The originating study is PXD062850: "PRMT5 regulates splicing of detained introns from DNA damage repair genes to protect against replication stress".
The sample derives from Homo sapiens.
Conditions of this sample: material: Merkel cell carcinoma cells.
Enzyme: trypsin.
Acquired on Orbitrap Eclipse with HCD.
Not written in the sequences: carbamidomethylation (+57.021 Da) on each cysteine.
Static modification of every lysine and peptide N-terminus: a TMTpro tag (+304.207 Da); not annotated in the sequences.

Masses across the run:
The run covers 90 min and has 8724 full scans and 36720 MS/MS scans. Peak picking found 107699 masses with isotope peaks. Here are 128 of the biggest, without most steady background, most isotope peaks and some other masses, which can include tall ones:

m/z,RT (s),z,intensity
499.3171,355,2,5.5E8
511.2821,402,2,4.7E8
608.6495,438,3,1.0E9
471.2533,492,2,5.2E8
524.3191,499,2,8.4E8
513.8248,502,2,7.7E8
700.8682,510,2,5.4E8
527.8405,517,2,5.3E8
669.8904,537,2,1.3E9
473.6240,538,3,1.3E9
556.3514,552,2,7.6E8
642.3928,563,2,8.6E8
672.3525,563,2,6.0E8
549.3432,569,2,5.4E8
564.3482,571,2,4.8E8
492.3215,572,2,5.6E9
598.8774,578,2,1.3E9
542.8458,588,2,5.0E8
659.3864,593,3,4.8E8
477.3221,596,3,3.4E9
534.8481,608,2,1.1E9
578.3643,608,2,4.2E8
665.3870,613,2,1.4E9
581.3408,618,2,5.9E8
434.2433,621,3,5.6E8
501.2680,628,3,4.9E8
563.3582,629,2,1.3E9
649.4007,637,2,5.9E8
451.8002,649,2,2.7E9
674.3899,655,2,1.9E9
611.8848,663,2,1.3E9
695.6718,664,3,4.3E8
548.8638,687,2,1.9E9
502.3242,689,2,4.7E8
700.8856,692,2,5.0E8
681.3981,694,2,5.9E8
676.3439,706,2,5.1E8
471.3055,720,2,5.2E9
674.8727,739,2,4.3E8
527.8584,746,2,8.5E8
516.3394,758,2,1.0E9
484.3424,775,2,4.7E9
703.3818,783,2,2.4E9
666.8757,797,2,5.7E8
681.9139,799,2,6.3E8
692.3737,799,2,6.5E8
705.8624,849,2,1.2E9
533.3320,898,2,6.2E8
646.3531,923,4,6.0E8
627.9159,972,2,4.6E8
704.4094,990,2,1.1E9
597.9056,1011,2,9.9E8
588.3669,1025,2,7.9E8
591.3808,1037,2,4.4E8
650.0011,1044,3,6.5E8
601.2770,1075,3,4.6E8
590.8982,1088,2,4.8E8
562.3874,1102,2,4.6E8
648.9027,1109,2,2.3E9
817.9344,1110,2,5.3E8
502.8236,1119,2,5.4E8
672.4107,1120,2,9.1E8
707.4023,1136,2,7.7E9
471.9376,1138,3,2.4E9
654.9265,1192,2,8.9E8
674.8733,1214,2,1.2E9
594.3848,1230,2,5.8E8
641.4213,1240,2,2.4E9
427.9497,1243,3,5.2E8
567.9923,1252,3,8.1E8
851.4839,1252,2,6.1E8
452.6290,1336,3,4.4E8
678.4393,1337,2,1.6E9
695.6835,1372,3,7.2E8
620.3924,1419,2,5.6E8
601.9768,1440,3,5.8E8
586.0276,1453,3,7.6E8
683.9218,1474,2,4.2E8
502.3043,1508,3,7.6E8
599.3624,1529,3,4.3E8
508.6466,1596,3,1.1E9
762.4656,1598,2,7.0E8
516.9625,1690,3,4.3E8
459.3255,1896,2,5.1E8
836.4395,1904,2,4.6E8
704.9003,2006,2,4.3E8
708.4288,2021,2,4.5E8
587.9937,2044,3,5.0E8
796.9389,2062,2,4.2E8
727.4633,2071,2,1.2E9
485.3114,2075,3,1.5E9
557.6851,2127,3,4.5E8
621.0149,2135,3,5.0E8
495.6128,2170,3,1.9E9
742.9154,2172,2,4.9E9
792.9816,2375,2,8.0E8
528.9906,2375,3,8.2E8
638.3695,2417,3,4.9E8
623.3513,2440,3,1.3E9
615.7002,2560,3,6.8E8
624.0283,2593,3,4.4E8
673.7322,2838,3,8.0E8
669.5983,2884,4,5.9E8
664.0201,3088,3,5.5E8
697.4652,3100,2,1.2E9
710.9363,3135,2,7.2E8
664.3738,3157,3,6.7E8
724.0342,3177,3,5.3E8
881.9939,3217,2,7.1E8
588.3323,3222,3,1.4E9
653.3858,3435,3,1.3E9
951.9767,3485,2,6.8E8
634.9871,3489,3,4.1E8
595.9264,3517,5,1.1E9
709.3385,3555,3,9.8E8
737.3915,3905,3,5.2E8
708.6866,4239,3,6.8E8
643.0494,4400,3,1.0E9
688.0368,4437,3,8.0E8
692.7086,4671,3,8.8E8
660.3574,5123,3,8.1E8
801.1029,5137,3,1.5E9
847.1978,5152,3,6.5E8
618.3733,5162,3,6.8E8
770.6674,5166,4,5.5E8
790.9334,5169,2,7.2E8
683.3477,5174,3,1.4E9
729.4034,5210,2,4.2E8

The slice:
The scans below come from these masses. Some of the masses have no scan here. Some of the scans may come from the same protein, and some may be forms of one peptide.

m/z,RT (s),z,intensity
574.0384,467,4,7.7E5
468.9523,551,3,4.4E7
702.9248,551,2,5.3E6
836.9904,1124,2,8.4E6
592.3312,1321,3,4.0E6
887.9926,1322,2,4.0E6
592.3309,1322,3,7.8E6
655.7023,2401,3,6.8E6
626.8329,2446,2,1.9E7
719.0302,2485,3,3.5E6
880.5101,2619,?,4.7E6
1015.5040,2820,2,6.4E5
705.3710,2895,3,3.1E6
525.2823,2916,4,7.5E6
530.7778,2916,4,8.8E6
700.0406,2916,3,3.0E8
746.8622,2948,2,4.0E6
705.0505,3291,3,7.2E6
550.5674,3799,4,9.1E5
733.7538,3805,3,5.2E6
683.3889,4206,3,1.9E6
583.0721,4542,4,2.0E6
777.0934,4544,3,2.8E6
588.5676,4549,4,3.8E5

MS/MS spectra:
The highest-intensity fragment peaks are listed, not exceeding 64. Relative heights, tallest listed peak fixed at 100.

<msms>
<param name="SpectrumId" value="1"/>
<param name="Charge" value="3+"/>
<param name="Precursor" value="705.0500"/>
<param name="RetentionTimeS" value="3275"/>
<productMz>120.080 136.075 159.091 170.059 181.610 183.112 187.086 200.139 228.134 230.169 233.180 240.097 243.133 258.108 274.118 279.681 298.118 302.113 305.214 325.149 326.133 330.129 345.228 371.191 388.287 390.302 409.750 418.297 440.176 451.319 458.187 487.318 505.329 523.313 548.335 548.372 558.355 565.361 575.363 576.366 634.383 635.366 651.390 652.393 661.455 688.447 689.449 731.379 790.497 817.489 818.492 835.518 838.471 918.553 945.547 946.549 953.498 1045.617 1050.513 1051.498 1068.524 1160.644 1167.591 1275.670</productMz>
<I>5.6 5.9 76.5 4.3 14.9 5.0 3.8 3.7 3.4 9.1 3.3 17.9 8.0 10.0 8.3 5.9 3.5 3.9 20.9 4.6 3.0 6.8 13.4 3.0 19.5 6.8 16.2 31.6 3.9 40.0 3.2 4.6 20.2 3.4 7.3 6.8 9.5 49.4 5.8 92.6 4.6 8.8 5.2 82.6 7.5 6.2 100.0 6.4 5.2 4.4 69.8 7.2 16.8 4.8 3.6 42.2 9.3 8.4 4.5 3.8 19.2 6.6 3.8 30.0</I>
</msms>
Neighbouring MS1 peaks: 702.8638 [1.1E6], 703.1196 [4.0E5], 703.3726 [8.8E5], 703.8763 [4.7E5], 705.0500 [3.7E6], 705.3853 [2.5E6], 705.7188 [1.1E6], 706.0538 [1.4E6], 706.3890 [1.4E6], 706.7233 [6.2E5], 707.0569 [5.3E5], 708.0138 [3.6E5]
Proposed peptide: ISALEQVDDWSNK 99%
Identified fragments:
y1: 451.32
y2: 565.36
y3: 652.39
y4: 838.47
y5: 953.50
y6: 1068.52
y7: 1167.59
b1: 418.30
b2: 505.33
b3: 576.37
b4: 689.45
b5: 818.49
b6: 946.55
b7: 1045.62
b8: 1160.64
b9: 1275.67
y2-NH3: 548.34
y3-H2O: 634.38
y3-NH3: 635.37
y6-H2O: 1050.51
y6-NH3: 1051.50
b2-H2O: 487.32
b3-H2O: 558.36
a1: 390.30
a3: 548.37
a4: 661.46
a5: 790.50
a6: 918.55
int. QV-CO: 200.14
int. QV: 228.13
int. EQ-H2O: 240.10
int. LE: 243.13
int. EQ: 258.11
int. WS: 274.12
int. DW: 302.11
int. VDD: 330.13
int. LEQ: 371.19
int. QVDD: 458.19
Imm-W: 159.09
whole tag: 305.21

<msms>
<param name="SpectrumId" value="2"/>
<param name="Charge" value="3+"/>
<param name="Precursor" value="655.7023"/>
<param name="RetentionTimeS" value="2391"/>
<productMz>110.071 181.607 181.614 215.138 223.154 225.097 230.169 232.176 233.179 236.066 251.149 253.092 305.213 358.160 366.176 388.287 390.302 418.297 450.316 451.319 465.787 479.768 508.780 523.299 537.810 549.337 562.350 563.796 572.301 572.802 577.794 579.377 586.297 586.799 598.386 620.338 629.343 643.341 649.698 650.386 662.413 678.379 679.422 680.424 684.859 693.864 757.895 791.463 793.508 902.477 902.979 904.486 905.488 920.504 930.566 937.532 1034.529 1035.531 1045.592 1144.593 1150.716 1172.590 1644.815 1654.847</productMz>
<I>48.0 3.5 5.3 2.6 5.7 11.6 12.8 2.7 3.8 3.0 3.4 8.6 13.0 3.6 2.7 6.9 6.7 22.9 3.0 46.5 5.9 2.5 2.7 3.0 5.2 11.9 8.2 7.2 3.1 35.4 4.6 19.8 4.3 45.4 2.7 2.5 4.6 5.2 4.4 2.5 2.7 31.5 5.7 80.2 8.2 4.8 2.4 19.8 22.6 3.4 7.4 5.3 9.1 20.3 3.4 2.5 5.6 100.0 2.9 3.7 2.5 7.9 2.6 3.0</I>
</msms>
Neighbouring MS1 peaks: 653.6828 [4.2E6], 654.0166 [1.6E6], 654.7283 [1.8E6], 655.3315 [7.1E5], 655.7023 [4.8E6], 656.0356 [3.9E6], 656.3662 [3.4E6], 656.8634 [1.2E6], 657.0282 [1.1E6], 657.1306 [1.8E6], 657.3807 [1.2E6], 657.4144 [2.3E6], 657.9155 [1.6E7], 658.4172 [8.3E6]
Proposed peptide: IMELEDHITQK 99%
Identified fragments:
y1: 451.32
y2: 579.38
y3: 680.42
y4: 793.51
y5: 930.57
y5(2+): 465.79
y6: 1045.59
y6(2+): 523.30
b1: 418.30
b2: 549.34
b3: 678.38
b4: 791.46
b5: 920.50
b6: 1035.53
b7: 1172.59
b7(2+): 586.80
b8(2+): 643.34
b9(2+): 693.86
b10(2+): 757.90
y2-NH3: 562.35
y3-H2O: 662.41
b7-H2O(2+): 577.79
b9-H2O(2+): 684.86
a1: 390.30
a3: 650.39
a7: 1144.59
precursor-H2O(3+): 649.70
int. IT: 215.14
int. HI-CO: 223.15
int. DH-CO: 225.10
int. HI: 251.15
int. DH: 253.09
int. LED: 358.16
int. DHI: 366.18
Imm-H: 110.07
whole tag: 305.21

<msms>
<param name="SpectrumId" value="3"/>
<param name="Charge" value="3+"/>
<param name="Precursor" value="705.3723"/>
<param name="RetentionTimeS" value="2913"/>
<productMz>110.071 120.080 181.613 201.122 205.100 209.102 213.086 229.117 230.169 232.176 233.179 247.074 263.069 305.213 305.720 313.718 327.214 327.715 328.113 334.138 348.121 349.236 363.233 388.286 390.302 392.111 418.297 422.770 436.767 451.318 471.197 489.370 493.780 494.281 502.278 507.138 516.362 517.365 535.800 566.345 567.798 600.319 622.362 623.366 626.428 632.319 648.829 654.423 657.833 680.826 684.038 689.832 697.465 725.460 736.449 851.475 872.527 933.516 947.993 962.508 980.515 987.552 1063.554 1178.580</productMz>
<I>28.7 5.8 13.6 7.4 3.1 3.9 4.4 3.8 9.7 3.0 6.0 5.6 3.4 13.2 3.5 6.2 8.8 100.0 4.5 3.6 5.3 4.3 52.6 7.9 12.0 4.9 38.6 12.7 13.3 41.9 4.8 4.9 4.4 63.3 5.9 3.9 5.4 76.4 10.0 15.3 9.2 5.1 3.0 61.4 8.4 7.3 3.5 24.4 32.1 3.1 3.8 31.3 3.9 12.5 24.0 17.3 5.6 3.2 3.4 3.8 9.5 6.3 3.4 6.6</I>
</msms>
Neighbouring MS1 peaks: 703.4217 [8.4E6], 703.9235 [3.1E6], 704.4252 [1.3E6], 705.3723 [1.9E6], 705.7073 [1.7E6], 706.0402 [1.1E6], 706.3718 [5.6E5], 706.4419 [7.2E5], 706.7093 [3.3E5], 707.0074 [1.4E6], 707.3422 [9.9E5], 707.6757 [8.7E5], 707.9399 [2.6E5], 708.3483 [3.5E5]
Proposed peptide: IVHAFDM[Oxidation]EDLGDK 99%
Identified fragments:
y1: 451.32
y2: 566.35
y3: 623.37
y4: 736.45
y5: 851.48
y6: 980.52
b1: 418.30
b2: 517.37
b3: 654.42
b3(2+): 327.72
b4: 725.46
b4(2+): 363.23
b5: 872.53
b5(2+): 436.77
b6: 987.55
b6(2+): 494.28
b7(2+): 567.80
b8(2+): 632.32
b9(2+): 689.83
y6-H2O: 962.51
y7-CH4SO: 1063.55
y8-CH4SO: 1178.58
b9-H2O(2+): 680.83
a1: 390.30
a2: 489.37
a3: 626.43
a4: 697.47
precursor-CH4SO(3+): 684.04
int. DL-CO: 201.12
int. HA: 209.10
int. DL: 229.12
int. DM[Oxidation]: 263.07
int. AFD: 334.14
int. DM[Oxidation]E: 392.11
int. HAFD: 471.20
int. DM[Oxidation]ED: 507.14
Imm-H: 110.07
Imm-F: 120.08
whole tag: 305.21

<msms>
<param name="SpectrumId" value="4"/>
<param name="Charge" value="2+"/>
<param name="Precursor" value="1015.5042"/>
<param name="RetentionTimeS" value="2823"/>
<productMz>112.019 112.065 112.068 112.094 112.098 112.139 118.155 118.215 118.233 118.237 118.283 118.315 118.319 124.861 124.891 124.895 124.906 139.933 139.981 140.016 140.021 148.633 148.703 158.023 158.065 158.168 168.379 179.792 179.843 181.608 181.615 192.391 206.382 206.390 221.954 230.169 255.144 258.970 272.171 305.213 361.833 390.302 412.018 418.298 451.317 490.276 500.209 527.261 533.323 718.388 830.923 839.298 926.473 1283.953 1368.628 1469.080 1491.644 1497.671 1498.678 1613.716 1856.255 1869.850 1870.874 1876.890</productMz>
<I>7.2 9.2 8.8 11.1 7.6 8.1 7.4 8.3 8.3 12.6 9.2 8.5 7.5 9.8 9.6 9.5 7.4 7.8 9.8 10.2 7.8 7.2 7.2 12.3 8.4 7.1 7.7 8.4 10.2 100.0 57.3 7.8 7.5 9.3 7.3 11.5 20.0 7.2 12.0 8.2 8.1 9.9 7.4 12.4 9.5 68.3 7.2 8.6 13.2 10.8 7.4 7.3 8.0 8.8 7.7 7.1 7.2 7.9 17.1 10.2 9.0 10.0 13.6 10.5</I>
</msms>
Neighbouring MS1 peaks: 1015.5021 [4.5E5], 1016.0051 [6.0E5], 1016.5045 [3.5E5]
Proposed peptide: LDEYTQEEIDAFPR 99%
Identified fragments:
y2: 272.17
y4: 490.28
y6: 718.39
y11: 1368.63
y12: 1497.67
b1: 418.30
b2: 533.32
b5: 926.47
y2-NH3: 255.14
a1: 390.30
whole tag: 305.21

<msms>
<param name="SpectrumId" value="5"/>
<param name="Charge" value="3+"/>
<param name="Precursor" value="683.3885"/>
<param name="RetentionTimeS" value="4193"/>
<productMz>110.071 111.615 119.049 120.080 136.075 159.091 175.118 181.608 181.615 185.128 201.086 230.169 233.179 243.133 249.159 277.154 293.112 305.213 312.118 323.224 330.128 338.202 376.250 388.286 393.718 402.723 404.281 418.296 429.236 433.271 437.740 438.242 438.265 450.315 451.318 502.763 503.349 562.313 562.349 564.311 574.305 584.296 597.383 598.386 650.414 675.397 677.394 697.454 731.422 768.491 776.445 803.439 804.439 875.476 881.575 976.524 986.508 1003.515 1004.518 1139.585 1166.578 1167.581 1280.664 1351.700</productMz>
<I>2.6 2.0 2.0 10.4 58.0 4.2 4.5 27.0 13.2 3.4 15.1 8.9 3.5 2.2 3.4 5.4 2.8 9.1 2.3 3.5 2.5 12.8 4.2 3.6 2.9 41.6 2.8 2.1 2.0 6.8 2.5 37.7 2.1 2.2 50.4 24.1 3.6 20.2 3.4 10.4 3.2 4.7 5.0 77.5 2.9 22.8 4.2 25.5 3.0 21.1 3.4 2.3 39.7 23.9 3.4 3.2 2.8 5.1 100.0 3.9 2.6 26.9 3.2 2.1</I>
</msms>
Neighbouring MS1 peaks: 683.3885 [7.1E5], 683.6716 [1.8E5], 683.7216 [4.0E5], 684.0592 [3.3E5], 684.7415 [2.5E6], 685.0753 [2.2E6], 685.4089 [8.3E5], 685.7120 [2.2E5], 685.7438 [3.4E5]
Proposed peptide: QELEAEYLAVFK 99%
Identified fragments:
y1: 451.32
y2: 598.39
y3: 697.45
y4: 768.49
y5: 881.58
b1: 433.27
b2: 562.31
b3: 675.40
b4: 804.44
b5: 875.48
b6: 1004.52
b7: 1167.58
b8: 1280.66
b9: 1351.70
b6-H2O: 986.51
a4: 776.45
a6: 976.52
a7: 1139.59
int. LA: 185.13
int. EA: 201.09
int. EL: 243.13
int. YL-CO: 249.16
int. YL: 277.15
int. EY: 293.11
int. EAE-H2O: 312.12
int. EAE: 330.13
Imm-F: 120.08
Imm-Y: 136.08
whole tag: 305.21

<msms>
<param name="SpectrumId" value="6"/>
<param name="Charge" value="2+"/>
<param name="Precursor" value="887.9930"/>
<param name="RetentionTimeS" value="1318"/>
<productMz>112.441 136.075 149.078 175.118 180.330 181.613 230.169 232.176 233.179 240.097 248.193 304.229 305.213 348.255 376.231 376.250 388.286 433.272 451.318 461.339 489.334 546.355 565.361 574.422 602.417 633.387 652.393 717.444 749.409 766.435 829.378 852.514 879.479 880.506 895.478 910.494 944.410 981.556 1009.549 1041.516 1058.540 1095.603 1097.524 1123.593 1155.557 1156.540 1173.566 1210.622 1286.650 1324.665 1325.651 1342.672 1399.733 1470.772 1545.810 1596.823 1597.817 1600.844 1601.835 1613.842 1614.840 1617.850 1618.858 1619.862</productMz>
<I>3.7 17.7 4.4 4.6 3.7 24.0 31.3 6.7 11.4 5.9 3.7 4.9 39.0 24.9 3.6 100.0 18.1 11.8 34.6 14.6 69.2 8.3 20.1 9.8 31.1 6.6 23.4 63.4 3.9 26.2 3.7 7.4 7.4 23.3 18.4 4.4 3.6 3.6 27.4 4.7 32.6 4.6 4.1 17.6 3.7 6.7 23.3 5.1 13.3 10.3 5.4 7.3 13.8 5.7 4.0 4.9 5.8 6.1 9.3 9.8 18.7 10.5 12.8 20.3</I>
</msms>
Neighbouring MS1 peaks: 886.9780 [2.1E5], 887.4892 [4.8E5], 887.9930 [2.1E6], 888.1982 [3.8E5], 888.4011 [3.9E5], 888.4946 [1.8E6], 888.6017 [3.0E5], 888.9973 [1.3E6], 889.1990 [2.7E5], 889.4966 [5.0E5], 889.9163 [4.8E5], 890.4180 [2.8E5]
Proposed peptide: ALIDYENSNK 99%
Identified fragments:
y1: 451.32
y2: 565.36
y3: 652.39
y4: 766.44
y5: 895.48
y6: 1058.54
y7: 1173.57
y8: 1286.65
y9: 1399.73
b1: 376.25
b2: 489.33
b3: 602.42
b4: 717.44
b5: 880.51
b6: 1009.55
b7: 1123.59
b8: 1210.62
b9: 1324.67
y4-NH3: 749.41
y6-NH3: 1041.52
y7-H2O: 1155.56
y7-NH3: 1156.54
a1: 348.26
a2: 461.34
a3: 574.42
a5: 852.51
a6: 981.56
a7: 1095.60
precursor-NH3(2+): 879.48
Imm-Y: 136.08
whole tag: 305.21

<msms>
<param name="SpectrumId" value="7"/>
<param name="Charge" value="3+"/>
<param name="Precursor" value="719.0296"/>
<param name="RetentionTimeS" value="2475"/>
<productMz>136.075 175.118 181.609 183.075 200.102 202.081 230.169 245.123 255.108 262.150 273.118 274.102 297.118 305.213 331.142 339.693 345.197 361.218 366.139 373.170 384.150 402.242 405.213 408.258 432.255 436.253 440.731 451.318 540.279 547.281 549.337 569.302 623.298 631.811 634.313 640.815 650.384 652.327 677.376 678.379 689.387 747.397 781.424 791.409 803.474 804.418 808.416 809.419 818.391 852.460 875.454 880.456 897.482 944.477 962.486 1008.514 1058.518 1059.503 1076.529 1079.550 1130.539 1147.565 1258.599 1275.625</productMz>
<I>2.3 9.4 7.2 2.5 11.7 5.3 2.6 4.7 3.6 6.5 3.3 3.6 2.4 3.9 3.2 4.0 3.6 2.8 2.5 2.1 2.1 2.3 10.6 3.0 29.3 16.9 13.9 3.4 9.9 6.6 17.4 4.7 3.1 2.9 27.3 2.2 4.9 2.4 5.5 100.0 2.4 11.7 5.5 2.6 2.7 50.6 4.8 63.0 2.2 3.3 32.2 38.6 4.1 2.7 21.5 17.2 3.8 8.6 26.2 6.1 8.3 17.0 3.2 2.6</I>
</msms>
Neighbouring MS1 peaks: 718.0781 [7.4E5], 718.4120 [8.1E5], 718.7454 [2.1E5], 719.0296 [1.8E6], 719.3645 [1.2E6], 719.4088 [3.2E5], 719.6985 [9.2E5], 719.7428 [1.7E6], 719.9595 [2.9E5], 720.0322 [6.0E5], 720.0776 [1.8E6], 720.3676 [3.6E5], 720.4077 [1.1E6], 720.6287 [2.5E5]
Proposed peptide: MLEMAQANSAGISDAVSR 99%
Identified fragments:
y1: 175.12
y2: 262.15
y3: 361.22
y4: 432.26
y5: 547.28
y6: 634.31
y7: 747.40
y8: 804.42
y9: 875.45
y10: 962.49
y11: 1076.53
y12: 1147.57
y13: 1275.63
b1: 436.25
b2: 549.34
b3: 678.38
b4: 809.42
b5: 880.46
b6: 1008.51
b7: 1079.55
y2-NH3: 245.12
y10-H2O: 944.48
y11-H2O: 1058.52
y11-NH3: 1059.50
y12-NH3: 1130.54
y13-NH3: 1258.60
b4-H2O: 791.41
a1: 408.26
a3: 650.38
a4: 781.42
a5: 852.46
int. AQ: 200.10
int. NS: 202.08
int. ANS-H2O: 255.11
int. ANS: 273.12
int. SDA: 274.10
int. MAQ: 331.14
int. GISD: 373.17
whole tag: 305.21

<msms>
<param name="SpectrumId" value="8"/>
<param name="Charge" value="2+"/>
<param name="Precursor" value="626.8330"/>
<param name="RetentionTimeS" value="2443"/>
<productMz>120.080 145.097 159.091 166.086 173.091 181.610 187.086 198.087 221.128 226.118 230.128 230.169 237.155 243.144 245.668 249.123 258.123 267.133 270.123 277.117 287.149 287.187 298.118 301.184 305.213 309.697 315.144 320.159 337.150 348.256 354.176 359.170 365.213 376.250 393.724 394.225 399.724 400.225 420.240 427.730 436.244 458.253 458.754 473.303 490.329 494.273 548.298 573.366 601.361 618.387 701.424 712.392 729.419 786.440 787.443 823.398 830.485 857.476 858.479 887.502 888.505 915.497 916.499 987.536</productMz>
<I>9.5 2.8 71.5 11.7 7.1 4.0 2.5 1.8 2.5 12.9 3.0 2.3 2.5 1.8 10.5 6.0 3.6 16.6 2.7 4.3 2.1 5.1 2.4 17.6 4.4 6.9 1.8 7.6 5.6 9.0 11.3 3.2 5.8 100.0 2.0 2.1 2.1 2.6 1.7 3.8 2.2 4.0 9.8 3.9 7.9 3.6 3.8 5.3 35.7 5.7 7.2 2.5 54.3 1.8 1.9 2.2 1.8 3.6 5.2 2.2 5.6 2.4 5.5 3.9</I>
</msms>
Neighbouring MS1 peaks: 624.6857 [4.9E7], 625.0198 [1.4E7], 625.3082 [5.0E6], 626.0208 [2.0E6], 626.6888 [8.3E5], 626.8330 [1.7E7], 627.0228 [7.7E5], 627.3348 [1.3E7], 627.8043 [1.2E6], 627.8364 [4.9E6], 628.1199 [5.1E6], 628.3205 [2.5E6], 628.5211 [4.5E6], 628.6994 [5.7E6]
Proposed peptide: APQQWATF 99%
Identified fragments:
y1: 166.09
y2: 267.13
b1: 376.25
b2: 473.30
b3: 601.36
b4: 729.42
b5: 915.50
y2-H2O: 249.12
y3-H2O: 320.16
b4-NH3: 712.39
a1: 348.26
a3: 573.37
a4: 701.42
a5: 887.50
int. AT-CO: 145.10
int. AT: 173.09
int. PQ: 226.12
int. WA-CO: 230.13
int. WA: 258.12
int. QW-CO: 287.15
int. QW: 315.14
int. PQQ: 354.18
int. WAT: 359.17
Imm-F: 120.08
Imm-W: 159.09
whole tag: 305.21

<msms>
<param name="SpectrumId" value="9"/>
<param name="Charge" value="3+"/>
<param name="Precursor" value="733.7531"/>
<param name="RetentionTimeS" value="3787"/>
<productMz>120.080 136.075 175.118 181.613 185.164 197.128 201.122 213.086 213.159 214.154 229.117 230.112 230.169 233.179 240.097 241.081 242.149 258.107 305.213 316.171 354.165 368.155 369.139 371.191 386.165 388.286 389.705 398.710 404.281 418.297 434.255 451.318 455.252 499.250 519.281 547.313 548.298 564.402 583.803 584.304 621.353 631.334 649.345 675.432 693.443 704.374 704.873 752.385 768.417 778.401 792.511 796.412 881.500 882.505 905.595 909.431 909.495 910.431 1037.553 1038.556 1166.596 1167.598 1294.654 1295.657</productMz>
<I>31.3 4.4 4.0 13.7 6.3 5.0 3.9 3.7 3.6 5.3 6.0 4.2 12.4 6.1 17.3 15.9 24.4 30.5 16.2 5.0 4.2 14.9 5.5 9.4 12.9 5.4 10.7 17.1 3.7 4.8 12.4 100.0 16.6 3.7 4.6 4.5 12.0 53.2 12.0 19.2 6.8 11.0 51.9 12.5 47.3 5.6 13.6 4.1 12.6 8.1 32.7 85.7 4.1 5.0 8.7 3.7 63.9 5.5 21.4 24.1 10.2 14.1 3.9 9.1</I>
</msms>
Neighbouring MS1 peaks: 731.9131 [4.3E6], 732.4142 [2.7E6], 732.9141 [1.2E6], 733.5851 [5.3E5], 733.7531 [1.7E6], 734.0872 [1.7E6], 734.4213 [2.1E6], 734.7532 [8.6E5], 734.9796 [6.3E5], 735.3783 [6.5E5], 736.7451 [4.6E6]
Proposed peptide: ENTFLQEQLVELK 99%
Identified fragments:
y1: 451.32
y2: 564.40
y3: 693.44
y4: 792.51
y5: 905.60
b1: 434.26
b2: 548.30
b3: 649.35
b4: 796.41
b5: 909.50
b6: 1037.55
b7: 1166.60
b8: 1294.65
y3-H2O: 675.43
b3-H2O: 631.33
b4-H2O: 778.40
a3: 621.35
a4: 768.42
a5: 881.50
int. LV-CO: 185.16
int. VE-CO: 201.12
int. LV: 213.16
int. LQ-CO: 214.15
int. VE: 229.12
int. QE-CO: 230.11
int. QE-H2O: 240.10
int. LQ: 242.15
int. QE: 258.11
int. QEQ-H2O: 368.16
int. LQE: 371.19
int. QEQ: 386.17
int. LQEQ: 499.25
Imm-F: 120.08
whole tag: 305.21
b6 iso1: 1038.56
b7 iso1: 1167.60

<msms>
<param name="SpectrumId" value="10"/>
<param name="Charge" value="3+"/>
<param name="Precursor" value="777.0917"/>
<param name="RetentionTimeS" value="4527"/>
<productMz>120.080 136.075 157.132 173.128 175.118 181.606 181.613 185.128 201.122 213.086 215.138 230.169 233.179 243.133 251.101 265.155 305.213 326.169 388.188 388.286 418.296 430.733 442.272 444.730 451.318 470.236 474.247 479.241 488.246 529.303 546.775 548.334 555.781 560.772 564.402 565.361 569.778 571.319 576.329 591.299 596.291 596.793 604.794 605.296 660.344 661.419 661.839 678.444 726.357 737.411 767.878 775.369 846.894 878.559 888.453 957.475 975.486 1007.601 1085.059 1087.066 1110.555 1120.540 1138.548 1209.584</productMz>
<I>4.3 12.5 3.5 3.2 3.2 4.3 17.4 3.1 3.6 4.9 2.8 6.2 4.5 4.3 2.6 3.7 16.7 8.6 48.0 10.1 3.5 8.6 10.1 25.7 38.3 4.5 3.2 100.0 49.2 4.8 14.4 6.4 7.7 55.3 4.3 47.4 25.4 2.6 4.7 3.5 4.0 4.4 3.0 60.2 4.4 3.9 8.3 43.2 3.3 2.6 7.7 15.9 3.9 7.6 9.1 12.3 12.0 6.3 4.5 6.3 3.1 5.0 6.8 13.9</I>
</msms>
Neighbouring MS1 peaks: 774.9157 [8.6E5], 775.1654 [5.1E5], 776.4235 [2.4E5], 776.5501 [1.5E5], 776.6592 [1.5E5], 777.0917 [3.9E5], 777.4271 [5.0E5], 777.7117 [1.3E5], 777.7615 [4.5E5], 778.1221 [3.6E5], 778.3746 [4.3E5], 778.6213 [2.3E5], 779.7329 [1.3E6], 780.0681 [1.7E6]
Proposed peptide: HSMDLSYALETVLNK 99%
Identified fragments:
y1: 451.32
y2: 565.36
y3: 678.44
y5: 878.56
y6: 1007.60
b1: 442.27
b2: 529.30
b2(2+): 265.16
b3: 660.34
b4: 775.37
b4(2+): 388.19
b5: 888.45
b5(2+): 444.73
b6: 975.49
b6(2+): 488.25
b7: 1138.55
b7(2+): 569.78
b8: 1209.58
b8(2+): 605.30
b9(2+): 661.84
b10(2+): 726.36
y2-NH3: 548.33
y3-NH3: 661.42
b6-H2O: 957.48
b6-H2O(2+): 479.24
b7-H2O: 1120.54
b7-H2O(2+): 560.77
b8-H2O(2+): 596.29
b11-H2O(2+): 767.88
a7: 1110.56
int. AL-CO: 157.13
int. LS-CO: 173.13
int. AL: 185.13
int. LS: 201.12
int. LE-CO: 215.14
int. LE: 243.13
int. SY: 251.10
Imm-Y: 136.08
whole tag: 305.21
b8-H2O(2+) iso1: 596.79

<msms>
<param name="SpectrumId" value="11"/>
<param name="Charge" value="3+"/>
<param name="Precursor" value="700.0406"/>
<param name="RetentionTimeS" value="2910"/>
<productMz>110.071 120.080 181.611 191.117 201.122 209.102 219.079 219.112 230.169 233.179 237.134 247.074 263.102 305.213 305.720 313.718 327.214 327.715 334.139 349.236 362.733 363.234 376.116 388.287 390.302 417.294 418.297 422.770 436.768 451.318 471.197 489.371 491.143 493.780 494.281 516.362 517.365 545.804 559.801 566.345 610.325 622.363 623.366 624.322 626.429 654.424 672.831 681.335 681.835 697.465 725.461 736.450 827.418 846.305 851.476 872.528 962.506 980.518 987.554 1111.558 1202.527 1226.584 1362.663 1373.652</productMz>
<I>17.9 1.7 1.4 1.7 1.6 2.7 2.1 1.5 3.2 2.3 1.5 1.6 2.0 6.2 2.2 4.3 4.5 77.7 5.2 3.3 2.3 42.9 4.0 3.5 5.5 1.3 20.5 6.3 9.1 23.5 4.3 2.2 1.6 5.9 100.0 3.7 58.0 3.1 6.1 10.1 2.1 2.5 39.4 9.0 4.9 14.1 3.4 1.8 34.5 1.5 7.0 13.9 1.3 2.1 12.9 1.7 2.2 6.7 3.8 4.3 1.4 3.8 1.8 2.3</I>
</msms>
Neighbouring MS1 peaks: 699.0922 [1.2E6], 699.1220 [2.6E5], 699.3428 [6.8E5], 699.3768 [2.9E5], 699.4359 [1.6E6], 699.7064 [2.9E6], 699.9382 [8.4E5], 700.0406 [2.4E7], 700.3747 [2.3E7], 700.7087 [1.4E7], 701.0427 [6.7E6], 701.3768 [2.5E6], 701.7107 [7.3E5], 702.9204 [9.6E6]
Compared with scan 3, this peptide measures about 16.00 Da lighter. Recurring here: scan 3's b6, b6(2+), y1, y2, y3, y4, y5 and y6. Shifted by that mass, divided by the ion's charge: that scan's b7(2+) to 559.80, b8(2+) to 624.32, b9(2+) to 681.84.
Proposed peptide: IVHAFDMEDLGDK 99%
Identified fragments:
y1: 451.32
y2: 566.35
y3: 623.37
y4: 736.45
y5: 851.48
y6: 980.52
y7: 1111.56
y8: 1226.58
y9: 1373.65
b1: 418.30
b2: 517.37
b3: 654.42
b3(2+): 327.72
b4: 725.46
b4(2+): 363.23
b5: 872.53
b5(2+): 436.77
b6: 987.55
b6(2+): 494.28
b7(2+): 559.80
b8(2+): 624.32
b9: 1362.66
b9(2+): 681.84
y6-H2O: 962.51
b9-H2O(2+): 672.83
a1: 390.30
a2: 489.37
a3: 626.43
a4: 697.47
int. AF-CO: 191.12
int. HA: 209.10
int. DM-CO: 219.08
int. AF: 219.11
int. VH: 237.13
int. DM: 247.07
int. FD: 263.10
int. AFD: 334.14
int. DME: 376.12
int. HAFD: 471.20
int. DMED: 491.14
Imm-H: 110.07
Imm-F: 120.08
whole tag: 305.21

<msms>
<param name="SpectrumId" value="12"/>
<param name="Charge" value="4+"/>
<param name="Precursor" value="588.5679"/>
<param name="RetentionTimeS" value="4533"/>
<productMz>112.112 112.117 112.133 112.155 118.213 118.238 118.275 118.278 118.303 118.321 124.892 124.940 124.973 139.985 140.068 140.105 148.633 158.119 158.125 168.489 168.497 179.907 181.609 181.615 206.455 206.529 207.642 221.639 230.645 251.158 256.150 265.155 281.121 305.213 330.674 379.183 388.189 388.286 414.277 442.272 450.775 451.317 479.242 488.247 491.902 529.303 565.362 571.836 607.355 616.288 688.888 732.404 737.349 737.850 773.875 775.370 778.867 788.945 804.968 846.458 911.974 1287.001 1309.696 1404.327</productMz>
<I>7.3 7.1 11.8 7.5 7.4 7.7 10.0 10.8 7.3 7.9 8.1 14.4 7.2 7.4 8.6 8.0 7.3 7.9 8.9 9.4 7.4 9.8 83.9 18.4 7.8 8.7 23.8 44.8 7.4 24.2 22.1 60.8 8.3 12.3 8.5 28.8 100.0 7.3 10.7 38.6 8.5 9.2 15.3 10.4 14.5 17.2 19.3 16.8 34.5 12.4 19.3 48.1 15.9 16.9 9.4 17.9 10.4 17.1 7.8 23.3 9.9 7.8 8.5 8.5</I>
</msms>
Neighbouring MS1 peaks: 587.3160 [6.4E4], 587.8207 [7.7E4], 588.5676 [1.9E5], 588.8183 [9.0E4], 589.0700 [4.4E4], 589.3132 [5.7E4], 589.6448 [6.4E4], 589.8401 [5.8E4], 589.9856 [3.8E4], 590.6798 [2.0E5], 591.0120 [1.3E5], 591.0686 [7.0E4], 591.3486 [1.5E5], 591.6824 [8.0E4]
Relative to scan 10, the neutral mass is about 21.99 Da heavier. The peaks in common include that scan's b1, b2, b2(2+), b4, b4(2+), b6(2+), y1 and y2. Moved by the same mass, divided by the ion's charge: that scan's b10(2+) to 737.35.
Proposed peptide: HSMDLSYALETVLNK with a sodium ion in place of a proton (+21.982 Da); the site is not settled 90%
Identified fragments:
y1: 451.32
y2: 565.36
y7(2+): 571.84
y8(2+): 607.36
y9(2+): 688.89
y10(2+): 732.40
y11(2+): 788.95
y12(2+): 846.46
y13(2+): 911.97
b1: 442.27
b1(2+): 221.64
b2: 529.30
b2(2+): 265.16
b3(2+): 330.67
b4: 775.37
b4(2+): 388.19
b6(2+): 488.25
b10(2+): 737.35
b2-H2O(2+): 256.15
b4-H2O(2+): 379.18
b6-H2O(2+): 479.24
b11-H2O(2+): 778.87
a1: 414.28
whole tag: 305.21
b10(2+) iso1: 737.85

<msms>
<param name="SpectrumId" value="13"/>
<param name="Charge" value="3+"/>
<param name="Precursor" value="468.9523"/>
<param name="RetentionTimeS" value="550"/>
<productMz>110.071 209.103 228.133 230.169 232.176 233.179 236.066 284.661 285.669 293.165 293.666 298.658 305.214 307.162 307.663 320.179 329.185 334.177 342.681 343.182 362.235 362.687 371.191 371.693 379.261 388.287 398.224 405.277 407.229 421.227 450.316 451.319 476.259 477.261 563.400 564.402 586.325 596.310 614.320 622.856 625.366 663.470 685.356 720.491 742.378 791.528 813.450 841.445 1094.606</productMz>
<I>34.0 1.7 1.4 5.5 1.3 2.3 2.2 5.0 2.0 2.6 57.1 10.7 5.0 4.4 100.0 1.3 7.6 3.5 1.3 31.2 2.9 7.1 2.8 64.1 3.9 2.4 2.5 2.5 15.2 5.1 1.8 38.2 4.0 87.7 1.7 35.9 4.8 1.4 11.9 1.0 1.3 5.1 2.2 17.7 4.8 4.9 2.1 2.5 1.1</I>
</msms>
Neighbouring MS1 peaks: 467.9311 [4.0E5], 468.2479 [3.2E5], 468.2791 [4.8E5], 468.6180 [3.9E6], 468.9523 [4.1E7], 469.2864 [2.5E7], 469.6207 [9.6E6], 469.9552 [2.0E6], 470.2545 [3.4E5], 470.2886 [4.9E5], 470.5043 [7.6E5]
Proposed peptide: GDHAGVLK 99%
Identified fragments:
y1: 451.32
y2: 564.40
y3: 663.47
y4: 720.49
y5: 791.53
b1: 362.24
b2: 477.26
b3: 614.32
b3(2+): 307.66
b4: 685.36
b4(2+): 343.18
b5: 742.38
b5(2+): 371.69
b6: 841.45
b6(2+): 421.23
b3-H2O: 596.31
b3-H2O(2+): 298.66
b4-H2O(2+): 334.18
b5-H2O(2+): 362.69
a3: 586.33
a6: 813.45
int. HA: 209.10
int. AGV: 228.13
Imm-H: 110.07
whole tag: 305.21

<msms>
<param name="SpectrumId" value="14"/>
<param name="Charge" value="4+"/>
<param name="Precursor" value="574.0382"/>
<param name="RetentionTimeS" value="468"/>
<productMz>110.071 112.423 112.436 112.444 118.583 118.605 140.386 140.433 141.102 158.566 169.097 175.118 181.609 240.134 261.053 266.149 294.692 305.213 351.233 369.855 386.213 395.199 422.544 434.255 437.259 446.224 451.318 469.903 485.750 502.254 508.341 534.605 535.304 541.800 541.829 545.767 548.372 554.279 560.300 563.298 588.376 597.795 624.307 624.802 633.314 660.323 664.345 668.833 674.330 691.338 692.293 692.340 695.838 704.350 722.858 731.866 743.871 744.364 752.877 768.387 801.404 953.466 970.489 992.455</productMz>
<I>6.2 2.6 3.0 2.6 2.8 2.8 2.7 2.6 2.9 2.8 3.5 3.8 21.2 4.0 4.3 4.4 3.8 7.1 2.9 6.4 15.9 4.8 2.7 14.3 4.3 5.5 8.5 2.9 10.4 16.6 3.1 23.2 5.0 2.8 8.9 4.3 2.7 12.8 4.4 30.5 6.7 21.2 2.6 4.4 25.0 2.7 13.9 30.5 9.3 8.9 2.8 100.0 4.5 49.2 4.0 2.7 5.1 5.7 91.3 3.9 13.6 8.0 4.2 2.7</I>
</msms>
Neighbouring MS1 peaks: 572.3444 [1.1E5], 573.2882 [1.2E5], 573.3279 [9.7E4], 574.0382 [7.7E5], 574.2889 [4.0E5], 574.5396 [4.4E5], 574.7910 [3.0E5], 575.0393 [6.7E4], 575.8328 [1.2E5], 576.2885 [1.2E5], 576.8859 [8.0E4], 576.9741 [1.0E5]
Proposed peptide: EEEPPAAASHGQGWRPGGR 99%
Identified fragments:
y1: 175.12
y4: 386.21
y9: 970.49
y9(2+): 485.75
y10(2+): 554.28
y10(3+): 369.86
y11(2+): 597.80
y12(2+): 633.31
y12(3+): 422.54
y13(2+): 668.83
y13(3+): 446.22
y14(2+): 704.35
y14(3+): 469.90
y15(2+): 752.88
y15(3+): 502.25
y16(2+): 801.40
y16(3+): 534.61
b1: 434.26
b2: 563.30
b3: 692.34
y7-NH3: 768.39
y9-NH3: 953.47
y10-NH3(2+): 545.77
y12-H2O(2+): 624.31
y12-NH3(2+): 624.80
y13-NH3(2+): 660.32
y14-NH3(2+): 695.84
y15-H2O(2+): 743.87
y15-NH3(2+): 744.36
b3-H2O: 674.33
a2: 535.30
a3: 664.35
int. PA-CO: 141.10
int. PA: 169.10
int. PAA: 240.13
int. PPA: 266.15
Imm-H: 110.07
whole tag: 305.21

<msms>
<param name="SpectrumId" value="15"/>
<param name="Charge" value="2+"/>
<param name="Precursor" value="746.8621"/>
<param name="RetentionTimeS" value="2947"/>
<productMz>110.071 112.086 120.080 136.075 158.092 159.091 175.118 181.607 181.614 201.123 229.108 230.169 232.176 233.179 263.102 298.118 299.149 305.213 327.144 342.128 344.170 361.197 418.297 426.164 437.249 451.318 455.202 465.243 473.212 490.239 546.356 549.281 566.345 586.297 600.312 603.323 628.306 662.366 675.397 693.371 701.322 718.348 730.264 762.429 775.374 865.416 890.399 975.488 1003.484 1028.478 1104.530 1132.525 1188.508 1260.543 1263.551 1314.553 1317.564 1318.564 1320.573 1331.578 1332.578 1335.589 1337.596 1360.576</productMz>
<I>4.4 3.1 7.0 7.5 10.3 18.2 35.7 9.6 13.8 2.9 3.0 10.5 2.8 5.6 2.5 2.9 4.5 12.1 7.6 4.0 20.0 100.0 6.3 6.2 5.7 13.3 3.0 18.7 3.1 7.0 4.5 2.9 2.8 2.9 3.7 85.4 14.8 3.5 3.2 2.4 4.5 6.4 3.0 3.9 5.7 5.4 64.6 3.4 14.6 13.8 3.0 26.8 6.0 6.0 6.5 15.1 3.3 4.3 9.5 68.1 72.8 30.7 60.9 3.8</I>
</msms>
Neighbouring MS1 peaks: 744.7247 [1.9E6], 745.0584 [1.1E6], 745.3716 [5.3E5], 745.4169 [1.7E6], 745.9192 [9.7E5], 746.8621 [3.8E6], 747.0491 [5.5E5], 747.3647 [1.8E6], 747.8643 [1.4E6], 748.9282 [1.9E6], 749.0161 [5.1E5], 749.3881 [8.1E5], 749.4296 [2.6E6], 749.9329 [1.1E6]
Proposed peptide: CYFDIEWR 99%
Identified fragments:
y1: 175.12
y2: 361.20
y3: 490.24
y4: 603.32
y5: 718.35
y6: 865.42
y7: 1028.48
b1: 465.24
b2: 628.31
b3: 775.37
b4: 890.40
b5: 1003.48
b6: 1132.53
y1-NH3: 158.09
y2-NH3: 344.17
y3-NH3: 473.21
y4-NH3: 586.30
y5-NH3: 701.32
a1: 437.25
a2: 600.31
a5: 975.49
a6: 1104.53
int. FD: 263.10
int. YFD: 426.16
Imm-R-NH3: 112.09
Imm-F: 120.08
Imm-Y: 136.08
Imm-W: 159.09
whole tag: 305.21

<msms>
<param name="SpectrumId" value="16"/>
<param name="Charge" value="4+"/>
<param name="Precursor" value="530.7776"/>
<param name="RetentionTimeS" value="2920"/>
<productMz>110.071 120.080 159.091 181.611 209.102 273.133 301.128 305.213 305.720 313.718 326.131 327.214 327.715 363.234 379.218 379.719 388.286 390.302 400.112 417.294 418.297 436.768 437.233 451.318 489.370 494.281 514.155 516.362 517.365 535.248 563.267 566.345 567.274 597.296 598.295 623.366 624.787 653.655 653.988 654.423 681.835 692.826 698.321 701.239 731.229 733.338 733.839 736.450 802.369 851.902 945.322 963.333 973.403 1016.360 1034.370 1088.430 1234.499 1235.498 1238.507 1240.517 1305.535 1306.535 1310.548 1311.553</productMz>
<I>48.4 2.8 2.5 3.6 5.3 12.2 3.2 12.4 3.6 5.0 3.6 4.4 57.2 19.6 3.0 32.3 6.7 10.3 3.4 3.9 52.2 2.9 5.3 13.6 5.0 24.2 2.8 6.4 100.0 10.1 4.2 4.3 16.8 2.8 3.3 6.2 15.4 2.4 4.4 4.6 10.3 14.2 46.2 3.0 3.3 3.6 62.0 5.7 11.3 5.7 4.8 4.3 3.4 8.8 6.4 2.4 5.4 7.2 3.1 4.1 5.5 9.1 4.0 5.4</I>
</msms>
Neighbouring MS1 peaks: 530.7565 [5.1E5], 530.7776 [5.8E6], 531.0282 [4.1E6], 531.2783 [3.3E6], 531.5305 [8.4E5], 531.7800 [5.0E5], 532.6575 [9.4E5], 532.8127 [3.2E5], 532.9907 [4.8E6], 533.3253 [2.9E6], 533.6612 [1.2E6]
Against scan 11, the neutral mass is about 21.98 Da heavier. Recurring here: scan 11's b3(2+), b4(2+), b5(2+), b6(2+), y1, y2, y3 and y4. Shifted by that mass, divided by the ion's charge: that scan's b9(2+) to 692.83.
Proposed peptide: IVHAFDMEDLGDK + a sodium ion in place of a proton (+21.982 Da) (site open) 90%
Identified fragments:
y1: 451.32
y2: 566.35
y3: 623.37
y4: 736.45
y5(2+): 437.23
y7(2+): 567.27
y8(2+): 624.79
y9(2+): 698.32
y10(2+): 733.84
y11(2+): 802.37
y11(3+): 535.25
y12(2+): 851.90
b1: 418.30
b2: 517.37
b3: 654.42
b3(2+): 327.72
b4(2+): 363.23
b5(2+): 436.77
b6(2+): 494.28
b9(2+): 692.83
a1: 390.30
a2: 489.37
int. HA: 209.10
Imm-H: 110.07
Imm-F: 120.08
whole tag: 305.21

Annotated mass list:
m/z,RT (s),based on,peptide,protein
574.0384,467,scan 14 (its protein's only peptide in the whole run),EEEPPAAASHGQGWRPGGR,BSCL2 (rests on one peptide)
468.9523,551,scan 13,GDHAGVLK,FSCN1
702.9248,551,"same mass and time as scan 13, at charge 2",GDHAGVLK,FSCN1
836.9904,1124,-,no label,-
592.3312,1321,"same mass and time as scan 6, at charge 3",ALIDYENSNK,SNX5
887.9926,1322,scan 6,ALIDYENSNK,SNX5
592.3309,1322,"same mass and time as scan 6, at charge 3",ALIDYENSNK,SNX5
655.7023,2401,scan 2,IMELEDHITQK,GOLGA4
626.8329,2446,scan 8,APQQWATF,MRPL13
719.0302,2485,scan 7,MLEMAQANSAGISDAVSR,GOLGA4
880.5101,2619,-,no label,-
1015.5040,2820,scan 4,LDEYTQEEIDAFPR,MRPL13
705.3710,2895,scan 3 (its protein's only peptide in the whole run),IVHAFDM[Oxidation]EDLGDK,CISD1 (rests on one peptide)
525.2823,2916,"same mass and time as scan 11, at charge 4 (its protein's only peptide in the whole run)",IVHAFDMEDLGDK,CISD1 (rests on one peptide)
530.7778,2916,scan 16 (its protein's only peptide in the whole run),IVHAFDMEDLGDK with a sodium ion in place of a proton (+21.982 Da) (unlocalised),CISD1 (rests on one peptide)
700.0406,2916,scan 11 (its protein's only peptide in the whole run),IVHAFDMEDLGDK,CISD1 (rests on one peptide)
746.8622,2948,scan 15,CYFDIEWR,FSCN1
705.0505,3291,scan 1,ISALEQVDDWSNK,GOLGA4
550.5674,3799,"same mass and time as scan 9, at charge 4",ENTFLQEQLVELK,GOLGA4
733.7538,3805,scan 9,ENTFLQEQLVELK,GOLGA4
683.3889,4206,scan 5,QELEAEYLAVFK,SNX5
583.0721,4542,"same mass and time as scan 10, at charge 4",HSMDLSYALETVLNK,AAR2
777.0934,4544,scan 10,HSMDLSYALETVLNK,AAR2
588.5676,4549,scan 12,"HSMDLSYALETVLNK, carrying a sodium ion in place of a proton (+21.982 Da) at an undetermined site",AAR2

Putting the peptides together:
- Scans 1, 2, 7 and 9: 4 peptides of Golgin subfamily A member 4 (GOLGA4, Q13439). These scans cover residues 1003-1020, 1149-1161, 1429-1441 and 1527-1537 of its 2230 residues.
- Scans 4 and 8: 2 peptides of Large ribosomal subunit protein uL13m (MRPL13, Q9BYD1). These scans cover residues 7-14 and 155-168 of its 178 residues.
- Scans 5 and 6: 2 peptides of Sorting nexin-5 (SNX5, Q9Y5X3). These scans cover residues 126-137 and 315-324 of its 404 residues.
- Scans 13 and 15: 2 peptides of Fascin (FSCN1, Q16658). These scans cover residues 334-341 and 472-479 of its 493 residues.